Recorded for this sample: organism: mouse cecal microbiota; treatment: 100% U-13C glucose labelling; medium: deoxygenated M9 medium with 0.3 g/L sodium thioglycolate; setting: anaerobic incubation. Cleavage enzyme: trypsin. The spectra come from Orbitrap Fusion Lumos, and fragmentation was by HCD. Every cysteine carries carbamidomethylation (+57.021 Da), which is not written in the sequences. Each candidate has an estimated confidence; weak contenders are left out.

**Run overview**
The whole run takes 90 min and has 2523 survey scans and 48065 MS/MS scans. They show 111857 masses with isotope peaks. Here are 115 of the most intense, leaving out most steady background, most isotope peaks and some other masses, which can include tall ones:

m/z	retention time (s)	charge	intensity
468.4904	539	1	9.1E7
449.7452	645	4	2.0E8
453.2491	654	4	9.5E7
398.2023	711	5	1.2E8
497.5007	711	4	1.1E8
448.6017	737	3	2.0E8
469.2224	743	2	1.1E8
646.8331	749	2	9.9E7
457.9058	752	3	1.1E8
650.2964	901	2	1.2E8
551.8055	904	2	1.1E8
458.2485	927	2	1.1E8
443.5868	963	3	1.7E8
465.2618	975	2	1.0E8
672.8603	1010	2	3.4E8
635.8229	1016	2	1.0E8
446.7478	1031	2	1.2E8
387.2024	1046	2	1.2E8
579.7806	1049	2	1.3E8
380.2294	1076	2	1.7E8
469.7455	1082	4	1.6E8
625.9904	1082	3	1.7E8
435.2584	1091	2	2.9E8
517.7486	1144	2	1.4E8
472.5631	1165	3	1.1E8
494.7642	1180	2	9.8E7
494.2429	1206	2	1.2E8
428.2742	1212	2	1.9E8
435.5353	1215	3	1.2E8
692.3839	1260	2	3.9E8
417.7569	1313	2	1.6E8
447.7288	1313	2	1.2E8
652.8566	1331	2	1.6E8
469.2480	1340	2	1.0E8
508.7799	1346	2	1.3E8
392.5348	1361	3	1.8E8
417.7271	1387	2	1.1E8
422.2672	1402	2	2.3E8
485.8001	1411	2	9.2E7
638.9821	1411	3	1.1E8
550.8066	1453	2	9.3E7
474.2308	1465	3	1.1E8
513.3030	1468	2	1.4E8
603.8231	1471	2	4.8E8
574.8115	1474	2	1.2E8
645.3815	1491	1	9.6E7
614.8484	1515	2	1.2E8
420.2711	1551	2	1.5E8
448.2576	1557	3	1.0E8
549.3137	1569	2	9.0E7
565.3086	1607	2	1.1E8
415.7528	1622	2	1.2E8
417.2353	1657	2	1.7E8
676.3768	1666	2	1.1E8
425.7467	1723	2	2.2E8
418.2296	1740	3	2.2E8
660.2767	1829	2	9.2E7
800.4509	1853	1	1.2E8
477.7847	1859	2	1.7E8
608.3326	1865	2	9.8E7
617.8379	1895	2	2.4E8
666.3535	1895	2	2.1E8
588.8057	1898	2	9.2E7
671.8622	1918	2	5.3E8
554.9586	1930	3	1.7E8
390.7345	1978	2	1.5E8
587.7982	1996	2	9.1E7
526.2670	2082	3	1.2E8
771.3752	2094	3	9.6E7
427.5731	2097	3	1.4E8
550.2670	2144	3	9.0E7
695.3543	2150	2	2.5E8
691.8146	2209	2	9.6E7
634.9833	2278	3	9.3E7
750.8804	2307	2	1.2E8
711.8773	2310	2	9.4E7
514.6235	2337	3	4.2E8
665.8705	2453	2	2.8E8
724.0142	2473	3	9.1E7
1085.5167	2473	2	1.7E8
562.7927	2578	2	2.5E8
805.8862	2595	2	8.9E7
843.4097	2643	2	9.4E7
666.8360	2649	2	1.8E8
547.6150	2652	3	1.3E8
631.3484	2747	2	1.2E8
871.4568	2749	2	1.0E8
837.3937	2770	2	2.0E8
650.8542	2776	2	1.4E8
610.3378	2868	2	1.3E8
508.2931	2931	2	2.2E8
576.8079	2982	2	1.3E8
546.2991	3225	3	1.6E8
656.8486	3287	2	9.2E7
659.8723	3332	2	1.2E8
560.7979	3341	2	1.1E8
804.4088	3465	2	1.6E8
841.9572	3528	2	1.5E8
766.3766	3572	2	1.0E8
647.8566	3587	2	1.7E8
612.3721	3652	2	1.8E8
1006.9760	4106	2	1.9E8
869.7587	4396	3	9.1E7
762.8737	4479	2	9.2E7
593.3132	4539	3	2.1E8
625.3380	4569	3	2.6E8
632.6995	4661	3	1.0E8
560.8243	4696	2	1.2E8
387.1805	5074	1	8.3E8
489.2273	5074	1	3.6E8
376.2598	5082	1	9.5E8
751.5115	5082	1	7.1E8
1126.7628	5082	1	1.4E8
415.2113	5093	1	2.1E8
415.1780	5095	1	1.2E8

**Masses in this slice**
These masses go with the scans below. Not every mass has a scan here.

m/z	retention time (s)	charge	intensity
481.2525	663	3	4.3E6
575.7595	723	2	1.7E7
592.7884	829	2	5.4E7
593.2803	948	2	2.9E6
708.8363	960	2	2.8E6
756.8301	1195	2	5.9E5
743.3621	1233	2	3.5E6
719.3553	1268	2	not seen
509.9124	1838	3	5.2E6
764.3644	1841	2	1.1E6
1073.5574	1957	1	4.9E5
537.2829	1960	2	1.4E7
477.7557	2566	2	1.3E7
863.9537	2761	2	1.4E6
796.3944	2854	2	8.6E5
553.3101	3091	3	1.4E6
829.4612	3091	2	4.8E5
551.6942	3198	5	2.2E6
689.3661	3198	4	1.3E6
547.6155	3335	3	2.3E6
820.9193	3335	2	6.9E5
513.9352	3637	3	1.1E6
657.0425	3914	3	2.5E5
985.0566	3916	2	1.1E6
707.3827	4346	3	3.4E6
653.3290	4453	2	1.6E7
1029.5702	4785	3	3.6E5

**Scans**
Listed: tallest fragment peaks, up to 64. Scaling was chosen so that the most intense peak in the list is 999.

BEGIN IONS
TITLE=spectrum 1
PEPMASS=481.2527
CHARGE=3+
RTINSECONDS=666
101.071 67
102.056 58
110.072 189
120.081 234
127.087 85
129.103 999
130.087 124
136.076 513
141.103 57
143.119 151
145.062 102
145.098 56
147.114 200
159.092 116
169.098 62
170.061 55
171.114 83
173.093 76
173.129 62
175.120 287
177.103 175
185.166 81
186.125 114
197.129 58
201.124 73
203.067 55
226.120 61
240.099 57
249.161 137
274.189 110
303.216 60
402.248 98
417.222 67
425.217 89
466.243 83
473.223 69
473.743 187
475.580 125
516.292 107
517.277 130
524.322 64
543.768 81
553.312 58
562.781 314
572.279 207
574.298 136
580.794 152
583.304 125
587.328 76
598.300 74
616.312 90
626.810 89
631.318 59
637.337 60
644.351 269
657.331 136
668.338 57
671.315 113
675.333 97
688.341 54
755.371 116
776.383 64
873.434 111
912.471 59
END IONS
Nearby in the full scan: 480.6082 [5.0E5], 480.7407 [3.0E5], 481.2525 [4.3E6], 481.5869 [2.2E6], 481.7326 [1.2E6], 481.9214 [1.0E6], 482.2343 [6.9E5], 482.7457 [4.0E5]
Proposed sequence: KGIGPAYSDKYSR (high, 99%)
Annotation: immonium Y (136.076) | b3-H2O^2+ (141.103) | b2-NH3 (169.098) | y1 (175.120) | b2 (186.125) | int(GPA) (226.120) | y3 (425.217) | p-NH3^3+ (475.580) | b6 (524.322) | y9^2+ (543.768) | y4 (553.312) | y10^2+ (572.279) | y12^2+ (657.331) | y5 (668.338) | y6 (755.371)

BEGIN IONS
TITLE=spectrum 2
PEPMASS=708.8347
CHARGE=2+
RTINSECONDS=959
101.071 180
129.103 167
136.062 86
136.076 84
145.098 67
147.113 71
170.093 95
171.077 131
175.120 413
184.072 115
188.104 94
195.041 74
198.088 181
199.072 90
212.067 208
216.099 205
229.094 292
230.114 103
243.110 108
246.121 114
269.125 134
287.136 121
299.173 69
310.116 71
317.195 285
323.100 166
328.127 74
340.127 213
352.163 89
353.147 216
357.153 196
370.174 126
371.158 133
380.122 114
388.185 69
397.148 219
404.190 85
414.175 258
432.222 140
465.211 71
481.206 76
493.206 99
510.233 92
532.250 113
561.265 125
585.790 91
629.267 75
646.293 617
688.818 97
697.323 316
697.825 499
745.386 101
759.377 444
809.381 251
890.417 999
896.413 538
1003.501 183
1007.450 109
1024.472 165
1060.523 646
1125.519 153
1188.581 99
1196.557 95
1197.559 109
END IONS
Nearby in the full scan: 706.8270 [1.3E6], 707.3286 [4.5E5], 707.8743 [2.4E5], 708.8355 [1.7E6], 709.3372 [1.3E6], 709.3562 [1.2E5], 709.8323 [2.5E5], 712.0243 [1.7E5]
Proposed sequence: NNQGIMINQNDR (high, 99%)
Annotation: immonium Q (101.071) | y1 (175.120) | b2-NH3 (212.067) | b2 (229.094) | int(NQ) (243.110) | int(QGI) (299.173) | b3-NH3 (340.127) | b3 (357.153) | b4-NH3 (397.148) | y3 (404.190) | b4 (414.175) | b5-NH3 (510.233) | y4 (532.250) | y10-H2O^2+ (585.790) | y5-NH3 (629.267) | y5 (646.293) | y6 (759.377) | y7 (890.417) | y8 (1003.501) | y9 (1060.523) | y10 (1188.581)

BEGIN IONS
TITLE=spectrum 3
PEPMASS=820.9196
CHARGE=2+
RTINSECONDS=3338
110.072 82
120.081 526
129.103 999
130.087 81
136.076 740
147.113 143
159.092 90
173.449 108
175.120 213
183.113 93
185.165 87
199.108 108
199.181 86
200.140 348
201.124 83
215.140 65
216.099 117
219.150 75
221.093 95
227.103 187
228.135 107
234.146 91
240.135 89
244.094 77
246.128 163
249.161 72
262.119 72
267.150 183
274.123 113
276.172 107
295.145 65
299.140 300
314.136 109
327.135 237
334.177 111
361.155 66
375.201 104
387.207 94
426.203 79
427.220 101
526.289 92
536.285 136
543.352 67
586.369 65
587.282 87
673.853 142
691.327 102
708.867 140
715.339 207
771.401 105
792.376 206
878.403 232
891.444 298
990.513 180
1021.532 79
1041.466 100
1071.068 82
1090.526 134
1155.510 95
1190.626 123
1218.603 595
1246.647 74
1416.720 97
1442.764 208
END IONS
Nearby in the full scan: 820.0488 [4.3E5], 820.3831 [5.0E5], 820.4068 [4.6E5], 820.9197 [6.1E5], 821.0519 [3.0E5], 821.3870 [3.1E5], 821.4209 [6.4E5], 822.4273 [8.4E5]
Proposed sequence: FFKPEEVLDYTPR (fairly high, 90%)
Annotation: immonium F (120.081) | immonium Y (136.076) | y1 (175.120) | a2 (267.150) | b2 (295.145) | y4 (536.285) | y11^2+ (673.853) | y10 (1218.603)

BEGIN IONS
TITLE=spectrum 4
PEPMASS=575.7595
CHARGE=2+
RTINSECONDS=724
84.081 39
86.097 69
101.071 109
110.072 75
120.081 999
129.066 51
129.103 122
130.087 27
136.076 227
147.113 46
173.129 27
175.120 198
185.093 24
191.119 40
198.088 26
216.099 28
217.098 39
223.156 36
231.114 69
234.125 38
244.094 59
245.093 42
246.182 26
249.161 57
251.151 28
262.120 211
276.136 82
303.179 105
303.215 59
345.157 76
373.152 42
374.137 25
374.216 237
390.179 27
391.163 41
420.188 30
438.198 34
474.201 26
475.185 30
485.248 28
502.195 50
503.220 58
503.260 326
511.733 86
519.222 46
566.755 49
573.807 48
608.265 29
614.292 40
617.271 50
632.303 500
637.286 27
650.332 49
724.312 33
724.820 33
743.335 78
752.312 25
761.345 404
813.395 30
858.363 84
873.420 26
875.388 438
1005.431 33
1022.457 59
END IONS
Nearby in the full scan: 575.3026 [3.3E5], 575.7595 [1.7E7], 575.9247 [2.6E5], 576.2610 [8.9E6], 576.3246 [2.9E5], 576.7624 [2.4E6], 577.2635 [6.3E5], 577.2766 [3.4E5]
Proposed sequence: GAFNEEEAQR (high, 99%)
Annotation: a2 (101.071) | immonium F (120.081) | b2 (129.066) | y1 (175.120) | int(NE-CO) (216.099) | int(FN-CO) (234.125) | int(NE) (244.094) | int(FN) (262.120) | b3 (276.136) | y2 (303.179) | b4-NH3 (373.152) | y3 (374.216) | b4 (390.179) | int(FNE) (391.163) | y7^2+ (438.198) | y4-H2O (485.248) | b5-NH3 (502.195) | y8-NH3^2+ (503.220) | y4 (503.260) | y8^2+ (511.733) | b5 (519.222) | p-H2O^2+ (566.755) | y5-H2O (614.292) | y5 (632.303) | y6-H2O (743.335) | y6 (761.345) | y7-NH3 (858.363) | y7 (875.388) | y8-NH3 (1005.431) | y8 (1022.457)

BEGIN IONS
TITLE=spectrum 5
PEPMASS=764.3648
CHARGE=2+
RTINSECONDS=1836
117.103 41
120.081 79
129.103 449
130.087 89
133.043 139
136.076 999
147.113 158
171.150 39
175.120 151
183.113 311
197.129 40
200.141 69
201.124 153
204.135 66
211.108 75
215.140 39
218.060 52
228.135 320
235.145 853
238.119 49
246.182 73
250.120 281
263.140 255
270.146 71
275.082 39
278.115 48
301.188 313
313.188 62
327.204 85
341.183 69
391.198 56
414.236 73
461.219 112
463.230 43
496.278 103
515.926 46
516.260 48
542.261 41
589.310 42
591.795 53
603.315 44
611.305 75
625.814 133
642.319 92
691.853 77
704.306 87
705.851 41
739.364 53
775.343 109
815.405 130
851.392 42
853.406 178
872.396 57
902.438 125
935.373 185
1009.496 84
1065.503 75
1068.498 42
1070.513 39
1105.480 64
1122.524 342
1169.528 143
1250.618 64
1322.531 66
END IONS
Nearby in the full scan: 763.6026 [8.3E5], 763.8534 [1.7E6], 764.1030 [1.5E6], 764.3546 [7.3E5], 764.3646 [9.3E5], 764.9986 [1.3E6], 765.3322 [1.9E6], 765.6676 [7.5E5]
Proposed sequence: NYKGYSPEWIDR (high, 99%)
Annotation: immonium Y (136.076) | y1 (175.120) | a2 (250.120) | b2 (278.115) | b4 (463.230) | y4 (589.310) | y10^2+ (625.814) | y6 (815.405) | y7 (902.438) | y8 (1065.503) | y9 (1122.524) | y10 (1250.618)

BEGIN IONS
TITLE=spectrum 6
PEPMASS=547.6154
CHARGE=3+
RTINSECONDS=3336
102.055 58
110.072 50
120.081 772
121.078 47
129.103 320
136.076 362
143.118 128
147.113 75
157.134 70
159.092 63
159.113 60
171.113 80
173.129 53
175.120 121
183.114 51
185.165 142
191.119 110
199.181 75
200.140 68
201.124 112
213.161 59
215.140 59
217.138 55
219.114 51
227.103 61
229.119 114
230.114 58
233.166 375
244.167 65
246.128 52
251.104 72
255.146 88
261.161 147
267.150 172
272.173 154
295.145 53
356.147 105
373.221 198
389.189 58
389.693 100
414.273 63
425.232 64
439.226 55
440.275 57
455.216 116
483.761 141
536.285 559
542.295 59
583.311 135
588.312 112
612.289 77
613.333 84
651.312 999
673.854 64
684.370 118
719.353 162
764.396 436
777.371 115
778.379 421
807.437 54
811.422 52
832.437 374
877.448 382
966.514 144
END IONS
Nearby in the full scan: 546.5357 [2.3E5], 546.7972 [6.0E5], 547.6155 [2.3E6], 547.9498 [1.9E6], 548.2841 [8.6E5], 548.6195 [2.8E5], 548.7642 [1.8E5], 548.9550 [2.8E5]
Same neutral mass as scan 3, at another charge and at about the same time. Recurring here: that scan's b2, y1, y4 and y11^2+.
Proposed sequence: FFKPEEVLDYTPR (high, 99%)
Annotation: immonium E (102.055) | immonium F (120.081) | immonium Y (136.076) | y1 (175.120) | int(VL-CO) (185.165) | int(EV-CO) (201.124) | int(VL) (213.161) | int(PE) (227.103) | int(EV) (229.119) | y2-NH3 (255.146) | a2 (267.150) | y2 (272.173) | b2 (295.145) | int(PEE) (356.147) | y3 (373.221) | b6^2+ (389.693) | b7^2+ (439.226) | int(PEEV) (455.216) | y4 (536.285) | y5 (651.312) | y11^2+ (673.854) | y6 (764.396) | b6 (778.379) | b7 (877.448)

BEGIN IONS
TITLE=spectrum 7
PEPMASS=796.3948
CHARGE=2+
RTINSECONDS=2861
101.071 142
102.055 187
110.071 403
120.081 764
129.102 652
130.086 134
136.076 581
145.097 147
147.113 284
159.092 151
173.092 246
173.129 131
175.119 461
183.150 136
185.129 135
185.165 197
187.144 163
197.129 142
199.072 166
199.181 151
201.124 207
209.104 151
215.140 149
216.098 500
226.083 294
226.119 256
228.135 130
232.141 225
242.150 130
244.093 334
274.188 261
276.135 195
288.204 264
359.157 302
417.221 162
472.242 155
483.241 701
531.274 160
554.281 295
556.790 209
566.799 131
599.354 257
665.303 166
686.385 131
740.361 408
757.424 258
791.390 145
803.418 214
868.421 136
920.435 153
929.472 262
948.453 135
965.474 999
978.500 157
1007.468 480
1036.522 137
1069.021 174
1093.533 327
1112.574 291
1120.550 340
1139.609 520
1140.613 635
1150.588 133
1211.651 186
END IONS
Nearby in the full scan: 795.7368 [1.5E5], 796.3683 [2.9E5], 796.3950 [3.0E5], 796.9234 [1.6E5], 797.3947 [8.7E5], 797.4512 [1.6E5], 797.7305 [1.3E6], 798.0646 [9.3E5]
Proposed sequence: TAADIISESTEADLR (high, 99%)
Annotation: immonium E (102.055) | a2 (145.097) | b2 (173.092) | y1 (175.119) | b3-H2O (226.119) | y2 (288.204) | b4 (359.157) | b5 (472.242) | y7 (791.390) | y8 (920.435) | y9 (1007.468) | y10 (1120.550)

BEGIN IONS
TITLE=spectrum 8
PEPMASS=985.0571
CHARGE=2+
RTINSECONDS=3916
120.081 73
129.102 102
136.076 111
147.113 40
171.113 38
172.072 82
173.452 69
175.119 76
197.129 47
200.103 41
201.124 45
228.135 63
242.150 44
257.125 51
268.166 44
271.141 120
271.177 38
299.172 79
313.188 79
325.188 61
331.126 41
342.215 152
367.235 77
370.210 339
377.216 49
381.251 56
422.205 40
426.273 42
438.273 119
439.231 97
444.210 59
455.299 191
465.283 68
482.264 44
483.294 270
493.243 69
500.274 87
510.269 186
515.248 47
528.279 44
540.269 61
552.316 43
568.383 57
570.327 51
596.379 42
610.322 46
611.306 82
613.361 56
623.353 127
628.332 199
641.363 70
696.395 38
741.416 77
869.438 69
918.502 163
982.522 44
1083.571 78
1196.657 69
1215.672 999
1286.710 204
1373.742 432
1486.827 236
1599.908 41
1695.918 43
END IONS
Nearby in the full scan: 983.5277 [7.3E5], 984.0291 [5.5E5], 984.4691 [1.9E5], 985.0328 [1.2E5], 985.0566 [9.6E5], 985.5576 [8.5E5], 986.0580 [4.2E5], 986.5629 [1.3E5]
Proposed sequence: GLGAAIISAPSIGGTVNITTR (high, 99%)
Annotation: b2 (171.113) | y1 (175.119) | int(GAA) (200.103) | int(IS) (201.124) | b3 (228.135) | int(LGA) (242.150) | a4 (271.177) | b4 (299.172) | int(LGAA) (313.188) | a5 (342.215) | b5 (370.210) | y3 (377.216) | a6 (455.299) | b6-H2O (465.283) | b6 (483.294) | a7 (568.383) | b7 (596.379) | y9 (918.502) | y12 (1215.672) | y13 (1286.710) | y14 (1373.742) | y15 (1486.827) | y16 (1599.908)

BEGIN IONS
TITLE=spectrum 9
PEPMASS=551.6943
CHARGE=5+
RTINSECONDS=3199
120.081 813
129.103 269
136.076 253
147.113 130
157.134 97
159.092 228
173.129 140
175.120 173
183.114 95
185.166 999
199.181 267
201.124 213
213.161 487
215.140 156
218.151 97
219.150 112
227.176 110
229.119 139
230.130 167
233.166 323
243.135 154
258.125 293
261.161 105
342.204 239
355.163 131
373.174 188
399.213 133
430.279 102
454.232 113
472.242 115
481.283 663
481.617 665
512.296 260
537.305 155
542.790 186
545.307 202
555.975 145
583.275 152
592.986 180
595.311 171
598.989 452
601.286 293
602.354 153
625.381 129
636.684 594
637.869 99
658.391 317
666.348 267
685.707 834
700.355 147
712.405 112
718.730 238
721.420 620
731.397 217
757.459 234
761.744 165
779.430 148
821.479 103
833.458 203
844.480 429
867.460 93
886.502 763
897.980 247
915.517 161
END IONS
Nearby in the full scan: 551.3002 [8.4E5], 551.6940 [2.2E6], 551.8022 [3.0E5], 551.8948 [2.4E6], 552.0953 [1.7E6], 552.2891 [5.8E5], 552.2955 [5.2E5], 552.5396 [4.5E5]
Proposed sequence: VGDTVEVFIENQEDKKGQLILSHR (high, 99%)
Annotation: immonium F (120.081) | a2 (129.103) | y1 (175.120) | b4-H2O (355.163) | b4 (373.174) | y3 (399.213) | b5-H2O (454.232) | b5 (472.242) | y4 (512.296) | y14^3+ (555.975) | b6-H2O (583.275) | y15^3+ (598.989) | b6 (601.286) | y5 (625.381) | y16^3+ (636.684) | y17^3+ (685.707) | b7 (700.355) | y12^2+ (712.405) | y18^3+ (718.730) | y19^3+ (761.744) | y14^2+ (833.458) | y15^2+ (897.980)

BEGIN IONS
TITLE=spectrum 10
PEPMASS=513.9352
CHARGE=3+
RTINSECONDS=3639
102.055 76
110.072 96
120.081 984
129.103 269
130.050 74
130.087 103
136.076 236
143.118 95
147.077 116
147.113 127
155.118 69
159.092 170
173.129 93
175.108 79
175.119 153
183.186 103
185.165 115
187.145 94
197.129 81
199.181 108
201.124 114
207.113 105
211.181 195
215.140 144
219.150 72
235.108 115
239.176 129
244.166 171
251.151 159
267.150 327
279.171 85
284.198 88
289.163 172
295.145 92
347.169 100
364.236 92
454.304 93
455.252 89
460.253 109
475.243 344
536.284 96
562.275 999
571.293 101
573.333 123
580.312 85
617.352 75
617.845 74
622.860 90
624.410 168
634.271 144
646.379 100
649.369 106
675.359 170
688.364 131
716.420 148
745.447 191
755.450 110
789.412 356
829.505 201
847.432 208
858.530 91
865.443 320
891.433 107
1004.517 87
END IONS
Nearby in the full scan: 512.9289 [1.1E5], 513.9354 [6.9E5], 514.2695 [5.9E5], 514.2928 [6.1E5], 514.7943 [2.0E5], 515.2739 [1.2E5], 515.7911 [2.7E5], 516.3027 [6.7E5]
Proposed sequence: DGLLHISEISWNR (high, 99%)
Annotation: immonium E (102.055) | immonium H (110.072) | immonium W (159.092) | y1 (175.119) | int(GLL) (284.198) | y2 (289.163) | int(LLH) (364.236) | y3 (475.243) | b5 (536.284) | y4 (562.275) | y9^2+ (571.293) | b6 (649.369) | y5 (675.359) | b8-H2O (847.432) | b8 (865.443) | y7 (891.433) | y8 (1004.517)

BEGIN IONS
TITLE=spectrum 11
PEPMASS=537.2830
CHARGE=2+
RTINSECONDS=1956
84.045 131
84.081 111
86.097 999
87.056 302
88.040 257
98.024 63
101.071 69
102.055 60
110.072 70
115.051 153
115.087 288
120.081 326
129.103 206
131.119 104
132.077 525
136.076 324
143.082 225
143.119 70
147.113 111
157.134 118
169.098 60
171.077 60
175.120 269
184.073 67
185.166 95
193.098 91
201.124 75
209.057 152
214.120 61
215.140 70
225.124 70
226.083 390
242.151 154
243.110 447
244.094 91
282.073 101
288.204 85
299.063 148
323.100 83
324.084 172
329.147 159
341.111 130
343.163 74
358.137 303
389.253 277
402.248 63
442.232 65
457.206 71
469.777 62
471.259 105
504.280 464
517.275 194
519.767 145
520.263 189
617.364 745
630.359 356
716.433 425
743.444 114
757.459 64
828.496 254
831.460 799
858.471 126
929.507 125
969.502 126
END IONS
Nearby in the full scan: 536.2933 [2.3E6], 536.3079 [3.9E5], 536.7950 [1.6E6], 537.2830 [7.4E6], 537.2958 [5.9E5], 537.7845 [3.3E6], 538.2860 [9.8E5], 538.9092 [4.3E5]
Proposed sequence: NQDVLDTLR (high, 99%)
Annotation: immonium Q-NH3 (84.045) | immonium L/I (86.097) | a1 (87.056) | immonium D (88.040) | immonium Q (101.071) | y1 (175.120) | int(TL) (215.140) | b2-NH3 (226.083) | b2 (243.110) | int(QD) (244.094) | y2 (288.204) | b3-NH3 (341.111) | int(QDV) (343.163) | b3 (358.137) | y3 (389.253) | b4 (457.206) | y8-H2O^2+ (471.259) | y4 (504.280) | y5 (617.364) | y6 (716.433) | y7 (831.460)

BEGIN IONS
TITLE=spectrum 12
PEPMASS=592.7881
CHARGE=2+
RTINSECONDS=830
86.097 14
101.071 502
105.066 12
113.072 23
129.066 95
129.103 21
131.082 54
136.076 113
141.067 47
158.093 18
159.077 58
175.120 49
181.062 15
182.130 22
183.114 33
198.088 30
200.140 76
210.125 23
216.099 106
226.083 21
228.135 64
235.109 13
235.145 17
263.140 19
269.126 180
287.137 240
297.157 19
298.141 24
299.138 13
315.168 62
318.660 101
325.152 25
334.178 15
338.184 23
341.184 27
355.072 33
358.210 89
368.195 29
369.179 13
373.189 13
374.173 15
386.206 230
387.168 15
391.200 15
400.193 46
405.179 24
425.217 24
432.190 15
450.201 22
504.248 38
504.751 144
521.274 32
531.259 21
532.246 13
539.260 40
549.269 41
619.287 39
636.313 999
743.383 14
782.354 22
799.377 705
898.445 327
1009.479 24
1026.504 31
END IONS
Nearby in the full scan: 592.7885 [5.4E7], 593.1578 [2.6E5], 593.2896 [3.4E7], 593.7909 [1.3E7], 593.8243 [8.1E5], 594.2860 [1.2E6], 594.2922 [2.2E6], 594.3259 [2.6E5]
Proposed sequence: ASQVYPNSYR (high, 99%)
Annotation: immonium Q (101.071) | a2 (131.082) | immonium Y (136.076) | b2-H2O (141.067) | y1-NH3 (158.093) | b2 (159.077) | y1 (175.120) | int(SQ-H2O) (198.088) | int(QV-CO) (200.140) | int(SQ) (216.099) | int(QV) (228.135) | int(VY-CO) (235.145) | int(VY) (263.140) | b3-H2O (269.126) | b3 (287.137) | int(SQV-H2O) (297.157) | int(PNS) (299.138) | int(SQV) (315.168) | y5^2+ (318.660) | y2 (338.184) | a4 (358.210) | b4-H2O (368.195) | b4-NH3 (369.179) | b4 (386.206) | int(QVY) (391.200) | y6^2+ (400.193) | y3 (425.217) | y8-H2O^2+ (504.751) | a5 (521.274) | b5-H2O (531.259) | b5-NH3 (532.246) | y4 (539.260) | b5 (549.269) | y5-NH3 (619.287) | y5 (636.313) | y6-NH3 (782.354) | y6 (799.377) | y7 (898.445) | y8-NH3 (1009.479) | y8 (1026.504)

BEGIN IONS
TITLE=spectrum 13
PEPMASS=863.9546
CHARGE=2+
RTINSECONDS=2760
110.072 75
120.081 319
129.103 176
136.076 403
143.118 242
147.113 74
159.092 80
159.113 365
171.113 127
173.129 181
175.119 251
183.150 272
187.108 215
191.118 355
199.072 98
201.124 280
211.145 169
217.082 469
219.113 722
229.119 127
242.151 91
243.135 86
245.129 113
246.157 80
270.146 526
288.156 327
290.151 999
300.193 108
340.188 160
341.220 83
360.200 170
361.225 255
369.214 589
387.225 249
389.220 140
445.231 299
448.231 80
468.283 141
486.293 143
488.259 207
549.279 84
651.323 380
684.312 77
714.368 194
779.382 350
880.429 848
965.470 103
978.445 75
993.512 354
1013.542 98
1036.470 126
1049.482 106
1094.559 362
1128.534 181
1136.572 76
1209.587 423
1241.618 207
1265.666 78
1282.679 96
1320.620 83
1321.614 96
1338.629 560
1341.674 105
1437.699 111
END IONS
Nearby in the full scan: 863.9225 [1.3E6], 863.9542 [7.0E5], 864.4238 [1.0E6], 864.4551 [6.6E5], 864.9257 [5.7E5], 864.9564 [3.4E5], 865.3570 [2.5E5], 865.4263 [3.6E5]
Proposed sequence: SVTVVLYNHPATPIES (high, 99%)
Annotation: immonium H (110.072) | immonium Y (136.076) | a2 (159.113) | b2 (187.108) | y2-H2O (217.082) | b3-H2O (270.146) | b3 (288.156) | int(VTV) (300.193) | int(PIE) (340.188) | b4-H2O (369.214) | b4 (387.225) | y4 (445.231) | b5-H2O (468.283) | b5 (486.293) | y7 (714.368) | y9 (965.470) | b9 (1013.542) | y10 (1128.534) | y11 (1241.618) | b12-NH3 (1265.666) | b12 (1282.679)

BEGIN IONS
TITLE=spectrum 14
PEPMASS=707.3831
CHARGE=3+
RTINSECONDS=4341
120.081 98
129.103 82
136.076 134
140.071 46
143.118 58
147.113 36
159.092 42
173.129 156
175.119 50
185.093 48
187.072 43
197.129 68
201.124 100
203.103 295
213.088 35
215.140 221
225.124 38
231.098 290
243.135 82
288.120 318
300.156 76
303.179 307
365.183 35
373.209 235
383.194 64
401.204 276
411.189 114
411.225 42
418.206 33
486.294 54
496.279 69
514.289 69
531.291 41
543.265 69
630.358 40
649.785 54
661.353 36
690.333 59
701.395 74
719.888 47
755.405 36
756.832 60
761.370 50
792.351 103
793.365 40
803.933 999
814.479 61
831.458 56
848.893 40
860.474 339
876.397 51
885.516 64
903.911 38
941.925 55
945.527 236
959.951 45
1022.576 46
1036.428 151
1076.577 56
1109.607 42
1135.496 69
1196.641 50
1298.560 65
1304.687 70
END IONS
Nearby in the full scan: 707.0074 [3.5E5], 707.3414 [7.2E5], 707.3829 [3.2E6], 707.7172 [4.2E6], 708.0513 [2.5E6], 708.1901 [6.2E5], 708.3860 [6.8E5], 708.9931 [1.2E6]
Proposed sequence: TEGIIPALESSHALAVLDQR (high, 99%)
Annotation: y1 (175.119) | int(EG) (187.072) | a2 (203.103) | b2-H2O (213.088) | int(LE-CO) (215.140) | int(LE-H2O) (225.124) | b2 (231.098) | int(LE) (243.135) | b3 (288.120) | int(EGI) (300.156) | y2 (303.179) | a4 (373.209) | b4-H2O (383.194) | b4 (401.204) | int(PALE) (411.225) | y3 (418.206) | a5 (486.294) | b5-H2O (496.279) | b5 (514.289) | y4 (531.291) | y5 (630.358) | y6 (701.395) | y13^2+ (719.888) | y14^2+ (755.405) | y15^2+ (803.933) | y7 (814.479) | y16^2+ (860.474) | y8 (885.516) | y18^2+ (945.527) | y9 (1022.576) | y10 (1109.607) | y11 (1196.641)

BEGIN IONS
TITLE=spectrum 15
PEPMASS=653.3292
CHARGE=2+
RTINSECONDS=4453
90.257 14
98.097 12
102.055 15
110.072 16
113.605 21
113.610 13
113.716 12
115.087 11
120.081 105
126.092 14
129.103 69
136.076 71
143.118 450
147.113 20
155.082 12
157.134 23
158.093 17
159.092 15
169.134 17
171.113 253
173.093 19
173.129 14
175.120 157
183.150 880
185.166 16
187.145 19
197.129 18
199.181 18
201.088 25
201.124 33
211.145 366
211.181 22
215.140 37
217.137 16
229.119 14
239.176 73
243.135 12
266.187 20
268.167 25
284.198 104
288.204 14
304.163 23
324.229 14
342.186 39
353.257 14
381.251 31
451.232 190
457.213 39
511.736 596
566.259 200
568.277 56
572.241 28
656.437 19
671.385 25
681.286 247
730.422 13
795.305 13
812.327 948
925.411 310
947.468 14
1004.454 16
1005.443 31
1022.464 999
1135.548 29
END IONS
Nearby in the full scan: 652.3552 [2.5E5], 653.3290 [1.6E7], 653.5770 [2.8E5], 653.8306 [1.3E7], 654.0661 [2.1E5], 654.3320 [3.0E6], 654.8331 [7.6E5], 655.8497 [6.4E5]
Proposed sequence: GLLPIMDDFER (high, 99%)
Annotation: immonium E (102.055) | immonium F (120.081) | a2 (143.118) | y1-NH3 (158.093) | b2 (171.113) | y1 (175.120) | int(LP-CO) (183.150) | int(LP) (211.145) | b3-H2O (266.187) | b3 (284.198) | y2 (304.163) | int(LLP) (324.229) | int(PIM) (342.186) | a4 (353.257) | b4 (381.251) | y3 (451.232) | int(PIMD) (457.213) | y8^2+ (511.736) | y4 (566.259) | y9^2+ (568.277) | int(PIMDD) (572.241) | y5 (681.286) | y6-NH3 (795.305) | y6 (812.327) | y7 (925.411) | y8-H2O (1004.454) | y8-NH3 (1005.443) | y8 (1022.464) | y9 (1135.548)

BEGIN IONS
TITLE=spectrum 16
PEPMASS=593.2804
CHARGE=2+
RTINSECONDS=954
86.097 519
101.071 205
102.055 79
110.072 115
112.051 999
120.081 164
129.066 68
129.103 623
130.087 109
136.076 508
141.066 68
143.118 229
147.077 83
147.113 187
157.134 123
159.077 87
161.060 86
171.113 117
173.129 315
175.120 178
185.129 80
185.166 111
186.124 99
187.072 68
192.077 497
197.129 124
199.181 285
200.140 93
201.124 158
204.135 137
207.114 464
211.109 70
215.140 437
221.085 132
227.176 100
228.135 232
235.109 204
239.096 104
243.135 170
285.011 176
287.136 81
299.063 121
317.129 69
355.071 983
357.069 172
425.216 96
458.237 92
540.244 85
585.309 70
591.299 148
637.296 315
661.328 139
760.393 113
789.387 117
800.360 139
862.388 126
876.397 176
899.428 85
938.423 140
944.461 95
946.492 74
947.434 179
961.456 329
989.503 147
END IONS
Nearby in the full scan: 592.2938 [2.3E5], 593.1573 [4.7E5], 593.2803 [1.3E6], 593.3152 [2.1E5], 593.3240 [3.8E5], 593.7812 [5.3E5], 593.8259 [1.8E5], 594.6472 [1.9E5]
Relative to scan 12, the neutral mass is about 0.98 Da heavier. Shared peaks include that scan's b2, b3, y1 and y3. Shifted by that mass: scan 12's y4 to 540.244, y5 to 637.296, y6 to 800.360, y7 to 899.428.
Proposed sequence: ASQVYPN(+0.98)SYR (fairly high, 90%)
Annotation: immonium Q (101.071) | immonium Y (136.076) | b2-H2O (141.066) | b2 (159.077) | y1 (175.120) | b3 (287.136) | y3 (425.216) | y4 (540.244) | y5 (637.296) | y6 (800.360) | y7 (899.428)

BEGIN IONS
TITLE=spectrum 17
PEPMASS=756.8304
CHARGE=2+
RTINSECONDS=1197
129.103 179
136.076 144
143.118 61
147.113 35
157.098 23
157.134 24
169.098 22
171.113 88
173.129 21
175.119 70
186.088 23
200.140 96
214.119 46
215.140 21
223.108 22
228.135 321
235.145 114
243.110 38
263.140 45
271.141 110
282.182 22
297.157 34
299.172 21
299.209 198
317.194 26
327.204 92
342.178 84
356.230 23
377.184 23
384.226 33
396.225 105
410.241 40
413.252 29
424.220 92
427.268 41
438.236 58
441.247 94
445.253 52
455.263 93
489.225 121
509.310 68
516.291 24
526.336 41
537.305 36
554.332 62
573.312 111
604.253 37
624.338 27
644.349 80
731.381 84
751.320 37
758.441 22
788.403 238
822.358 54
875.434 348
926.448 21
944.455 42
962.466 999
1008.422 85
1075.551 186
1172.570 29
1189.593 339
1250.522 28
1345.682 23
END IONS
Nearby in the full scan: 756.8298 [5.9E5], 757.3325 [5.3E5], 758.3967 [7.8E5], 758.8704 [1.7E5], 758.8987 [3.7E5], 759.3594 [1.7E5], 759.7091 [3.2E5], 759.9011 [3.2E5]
Proposed sequence: YVNQGEAFDGPCR (fairly high, 90%)
Annotation: immonium Y (136.076) | y1 (175.119) | a2 (235.145) | b2 (263.140) | b3 (377.184) | y4 (489.225) | y5 (604.253) | y6 (751.320) | y7 (822.358) | y9 (1008.422) | y11 (1250.522)

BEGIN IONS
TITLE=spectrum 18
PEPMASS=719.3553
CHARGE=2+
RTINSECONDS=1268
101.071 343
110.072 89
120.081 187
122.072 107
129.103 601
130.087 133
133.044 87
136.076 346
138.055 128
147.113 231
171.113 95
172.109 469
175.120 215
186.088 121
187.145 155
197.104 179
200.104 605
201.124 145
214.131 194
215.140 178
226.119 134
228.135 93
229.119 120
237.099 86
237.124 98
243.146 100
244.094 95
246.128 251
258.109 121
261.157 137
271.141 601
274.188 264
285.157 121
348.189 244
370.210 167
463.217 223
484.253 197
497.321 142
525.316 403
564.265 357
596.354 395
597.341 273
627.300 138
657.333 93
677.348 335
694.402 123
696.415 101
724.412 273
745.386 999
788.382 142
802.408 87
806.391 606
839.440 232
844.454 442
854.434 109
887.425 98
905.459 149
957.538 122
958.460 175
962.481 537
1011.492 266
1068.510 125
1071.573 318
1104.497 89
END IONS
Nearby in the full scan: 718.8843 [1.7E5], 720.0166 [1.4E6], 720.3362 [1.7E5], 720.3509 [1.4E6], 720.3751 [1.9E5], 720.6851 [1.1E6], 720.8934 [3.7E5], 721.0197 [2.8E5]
Proposed sequence: unknown

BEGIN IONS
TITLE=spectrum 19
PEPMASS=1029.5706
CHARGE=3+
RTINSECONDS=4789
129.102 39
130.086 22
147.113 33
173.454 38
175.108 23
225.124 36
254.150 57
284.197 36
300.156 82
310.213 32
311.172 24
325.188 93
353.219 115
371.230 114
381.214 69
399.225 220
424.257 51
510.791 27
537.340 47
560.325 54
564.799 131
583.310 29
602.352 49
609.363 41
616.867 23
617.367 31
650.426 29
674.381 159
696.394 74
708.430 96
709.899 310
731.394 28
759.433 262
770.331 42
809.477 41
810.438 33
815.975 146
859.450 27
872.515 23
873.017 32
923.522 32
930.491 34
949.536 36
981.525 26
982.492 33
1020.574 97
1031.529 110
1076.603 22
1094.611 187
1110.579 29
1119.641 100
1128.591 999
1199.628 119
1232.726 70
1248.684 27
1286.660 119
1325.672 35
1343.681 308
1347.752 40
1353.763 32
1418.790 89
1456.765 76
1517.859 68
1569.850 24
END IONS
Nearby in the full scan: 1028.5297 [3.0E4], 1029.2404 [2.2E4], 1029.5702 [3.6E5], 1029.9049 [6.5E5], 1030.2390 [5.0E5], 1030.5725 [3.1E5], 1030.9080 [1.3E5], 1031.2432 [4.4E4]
Proposed sequence: LVGECNISNLIAAVIVALRLGM(+15.99)SEEKIR with an M+2 precursor (fairly high, 90%)
Annotation: int(AVI) (284.197) | a4 (371.230) | y6^2+ (381.214) | b4 (399.225) | y12^2+ (709.899) | y13^2+ (759.433) | y14^2+ (815.975) | y11 (1347.752) | y12 (1418.790) | y13 (1517.859)

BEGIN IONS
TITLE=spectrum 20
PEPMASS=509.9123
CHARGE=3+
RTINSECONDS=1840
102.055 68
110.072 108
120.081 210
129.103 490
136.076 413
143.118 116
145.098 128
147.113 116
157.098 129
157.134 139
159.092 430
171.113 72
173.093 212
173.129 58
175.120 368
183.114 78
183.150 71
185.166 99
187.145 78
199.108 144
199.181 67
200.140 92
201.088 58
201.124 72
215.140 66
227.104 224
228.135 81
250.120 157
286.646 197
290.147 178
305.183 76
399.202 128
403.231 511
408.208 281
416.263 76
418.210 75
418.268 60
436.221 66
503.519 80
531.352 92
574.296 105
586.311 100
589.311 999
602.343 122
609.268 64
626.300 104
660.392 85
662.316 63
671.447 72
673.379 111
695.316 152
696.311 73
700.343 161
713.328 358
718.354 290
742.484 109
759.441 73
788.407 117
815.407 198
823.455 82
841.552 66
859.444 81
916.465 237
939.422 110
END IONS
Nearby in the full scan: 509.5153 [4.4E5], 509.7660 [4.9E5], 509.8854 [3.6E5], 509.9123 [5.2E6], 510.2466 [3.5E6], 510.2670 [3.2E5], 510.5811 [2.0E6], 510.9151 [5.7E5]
The same neutral mass as scan 5, at another charge and at about the same time. Recurring here: scan 5's y1, y4 and y6.
Proposed sequence: NYKGYSPEWIDR (high, 99%)
Annotation: immonium E (102.055) | immonium Y (136.076) | immonium W (159.092) | y1 (175.120) | int(PE-CO) (199.108) | int(PE) (227.104) | a2 (250.120) | y4-NH3^2+ (286.646) | y2 (290.147) | y6-H2O^2+ (399.202) | y3 (403.231) | y6^2+ (408.208) | int(KGYS) (436.221) | y4 (589.311) | b5-NH3 (609.268) | b5 (626.300) | b6-H2O (695.316) | y5-H2O (700.343) | b6 (713.328) | y5 (718.354) | y6 (815.407) | b8 (939.422)

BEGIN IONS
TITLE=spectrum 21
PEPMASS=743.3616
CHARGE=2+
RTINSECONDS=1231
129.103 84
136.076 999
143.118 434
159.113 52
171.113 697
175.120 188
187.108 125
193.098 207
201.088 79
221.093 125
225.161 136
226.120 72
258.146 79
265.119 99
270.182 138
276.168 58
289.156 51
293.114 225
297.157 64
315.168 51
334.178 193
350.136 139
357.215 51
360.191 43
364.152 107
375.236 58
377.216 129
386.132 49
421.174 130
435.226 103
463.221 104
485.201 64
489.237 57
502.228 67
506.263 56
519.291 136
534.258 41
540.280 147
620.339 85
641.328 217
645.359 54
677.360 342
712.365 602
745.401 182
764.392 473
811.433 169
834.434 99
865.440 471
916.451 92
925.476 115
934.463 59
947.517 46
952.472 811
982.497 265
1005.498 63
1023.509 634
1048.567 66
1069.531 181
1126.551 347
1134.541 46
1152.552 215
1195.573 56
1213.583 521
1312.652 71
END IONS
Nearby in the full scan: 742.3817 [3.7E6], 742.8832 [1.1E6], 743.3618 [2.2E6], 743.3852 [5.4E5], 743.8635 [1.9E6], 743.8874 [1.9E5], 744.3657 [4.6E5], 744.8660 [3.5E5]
Proposed sequence: LGYEASTSGTGSSLR (high, 99%)
Annotation: immonium Y (136.076) | a2 (143.118) | b2 (171.113) | y1 (175.120) | int(GY-CO) (193.098) | int(EA) (201.088) | int(GY) (221.093) | int(YE-CO) (265.119) | int(YE) (293.114) | b3 (334.178) | int(GYE) (350.136) | int(YEA) (364.152) | y3 (375.236) | int(GYEA) (421.174) | a4 (435.226) | b4 (463.221) | a5 (506.263) | y5 (519.291) | b5 (534.258) | y6 (620.339) | y7 (677.360) | y8 (764.392) | y9 (865.440) | y10-H2O (934.463) | y10 (952.472) | y11-H2O (1005.498) | y11 (1023.509) | y12-H2O (1134.541) | y12 (1152.552)
Probably co-isolated: VAVSGSGNVATYTTR, 2+, precursor 741.88. Ions: b3 (270.182) | y2 (276.168) | b4 (357.215) | y3 (377.216) | y4 (540.280) | y5 (641.328) | y6 (712.365) | y7 (811.433) | y8 (925.476) | y9 (982.497) | y10 (1069.531) | y11 (1126.551) | y12 (1213.583) | y13 (1312.652)

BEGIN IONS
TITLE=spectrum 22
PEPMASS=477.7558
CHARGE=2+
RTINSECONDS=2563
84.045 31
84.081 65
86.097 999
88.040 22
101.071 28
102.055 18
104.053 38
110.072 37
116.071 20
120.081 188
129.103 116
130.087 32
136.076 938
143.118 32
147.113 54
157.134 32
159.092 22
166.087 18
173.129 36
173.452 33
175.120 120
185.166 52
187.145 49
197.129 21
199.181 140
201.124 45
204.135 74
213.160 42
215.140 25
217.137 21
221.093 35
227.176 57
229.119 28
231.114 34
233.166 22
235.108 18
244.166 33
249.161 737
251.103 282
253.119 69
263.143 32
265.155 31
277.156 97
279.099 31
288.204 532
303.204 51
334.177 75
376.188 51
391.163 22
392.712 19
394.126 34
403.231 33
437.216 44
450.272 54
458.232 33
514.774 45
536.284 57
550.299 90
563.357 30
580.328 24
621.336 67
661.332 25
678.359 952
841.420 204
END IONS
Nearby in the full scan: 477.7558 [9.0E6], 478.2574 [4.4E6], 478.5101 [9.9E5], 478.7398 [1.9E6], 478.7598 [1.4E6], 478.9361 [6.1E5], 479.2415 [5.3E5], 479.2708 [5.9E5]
Proposed sequence: LYGAFDLR (high, 98%)
Annotation: immonium L/I (86.097) | immonium D (88.040) | immonium F (120.081) | immonium Y (136.076) | y1 (175.120) | int(DL-CO) (201.124) | int(YG) (221.093) | int(DL) (229.119) | a2 (249.161) | b2 (277.156) | y2 (288.204) | b3 (334.177) | int(FDL) (376.188) | int(GAFD) (391.163) | y3 (403.231) | y4 (550.299) | y5 (621.336) | y6-NH3 (661.332) | y6 (678.359) | y7 (841.420)

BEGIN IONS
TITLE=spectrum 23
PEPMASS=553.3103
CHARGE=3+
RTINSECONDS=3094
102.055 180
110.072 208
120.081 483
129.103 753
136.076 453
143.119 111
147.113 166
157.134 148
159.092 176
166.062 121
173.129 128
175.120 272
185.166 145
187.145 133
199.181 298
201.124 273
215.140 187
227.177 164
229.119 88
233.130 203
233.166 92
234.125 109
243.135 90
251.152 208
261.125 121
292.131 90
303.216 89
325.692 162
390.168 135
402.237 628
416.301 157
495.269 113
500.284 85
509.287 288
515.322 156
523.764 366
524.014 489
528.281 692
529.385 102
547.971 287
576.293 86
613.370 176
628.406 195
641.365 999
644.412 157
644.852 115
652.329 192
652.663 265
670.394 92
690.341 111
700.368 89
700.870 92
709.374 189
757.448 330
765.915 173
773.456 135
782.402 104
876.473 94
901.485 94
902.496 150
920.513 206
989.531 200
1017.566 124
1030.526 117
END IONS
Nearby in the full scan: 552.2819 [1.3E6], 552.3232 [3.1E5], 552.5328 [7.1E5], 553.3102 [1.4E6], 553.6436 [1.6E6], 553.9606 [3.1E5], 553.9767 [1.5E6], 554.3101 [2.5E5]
Proposed sequence: RIEEIPYEILPGTK (high, 99%)
Annotation: immonium E (102.055) | y1-H2O (129.103) | immonium Y (136.076) | y1 (147.113) | int(PYE) (390.168) | y4 (402.237) | y9-H2O^2+ (500.284) | y9^2+ (509.287) | y5 (515.322) | b4 (528.281) | a5 (613.370) | y6 (628.406) | b5 (641.365) | y7 (757.448) | b7 (901.485) | y8-H2O (902.496) | y8 (920.513) | y9 (1017.566) | b8 (1030.526)

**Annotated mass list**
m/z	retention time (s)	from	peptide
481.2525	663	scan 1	KGIGPAYSDKYSR
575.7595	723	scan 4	GAFNEEEAQR
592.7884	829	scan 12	ASQVYPNSYR
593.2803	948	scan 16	ASQVYPN(+0.98)SYR
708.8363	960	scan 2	NNQGIMINQNDR
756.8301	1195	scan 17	YVNQGEAFDGPCR
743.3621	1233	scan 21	LGYEASTSGTGSSLR
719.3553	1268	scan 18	not assigned
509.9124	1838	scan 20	NYKGYSPEWIDR
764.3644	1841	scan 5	NYKGYSPEWIDR
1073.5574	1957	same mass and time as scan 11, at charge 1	NQDVLDTLR
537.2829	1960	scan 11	NQDVLDTLR
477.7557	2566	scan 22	LYGAFDLR
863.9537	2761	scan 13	SVTVVLYNHPATPIES
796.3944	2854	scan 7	TAADIISESTEADLR
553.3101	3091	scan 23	RIEEIPYEILPGTK
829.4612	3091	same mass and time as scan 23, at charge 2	RIEEIPYEILPGTK
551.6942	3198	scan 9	VGDTVEVFIENQEDKKGQLILSHR
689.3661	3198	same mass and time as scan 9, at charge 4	VGDTVEVFIENQEDKKGQLILSHR
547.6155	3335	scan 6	FFKPEEVLDYTPR
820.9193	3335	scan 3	FFKPEEVLDYTPR
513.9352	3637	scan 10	DGLLHISEISWNR
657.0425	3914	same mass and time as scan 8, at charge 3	GLGAAIISAPSIGGTVNITTR
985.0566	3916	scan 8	GLGAAIISAPSIGGTVNITTR
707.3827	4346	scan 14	TEGIIPALESSHALAVLDQR
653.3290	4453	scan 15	GLLPIMDDFER
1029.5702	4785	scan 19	LVGECNISNLIAAVIVALRLGM(+15.99)SEEKIR with an M+2 precursor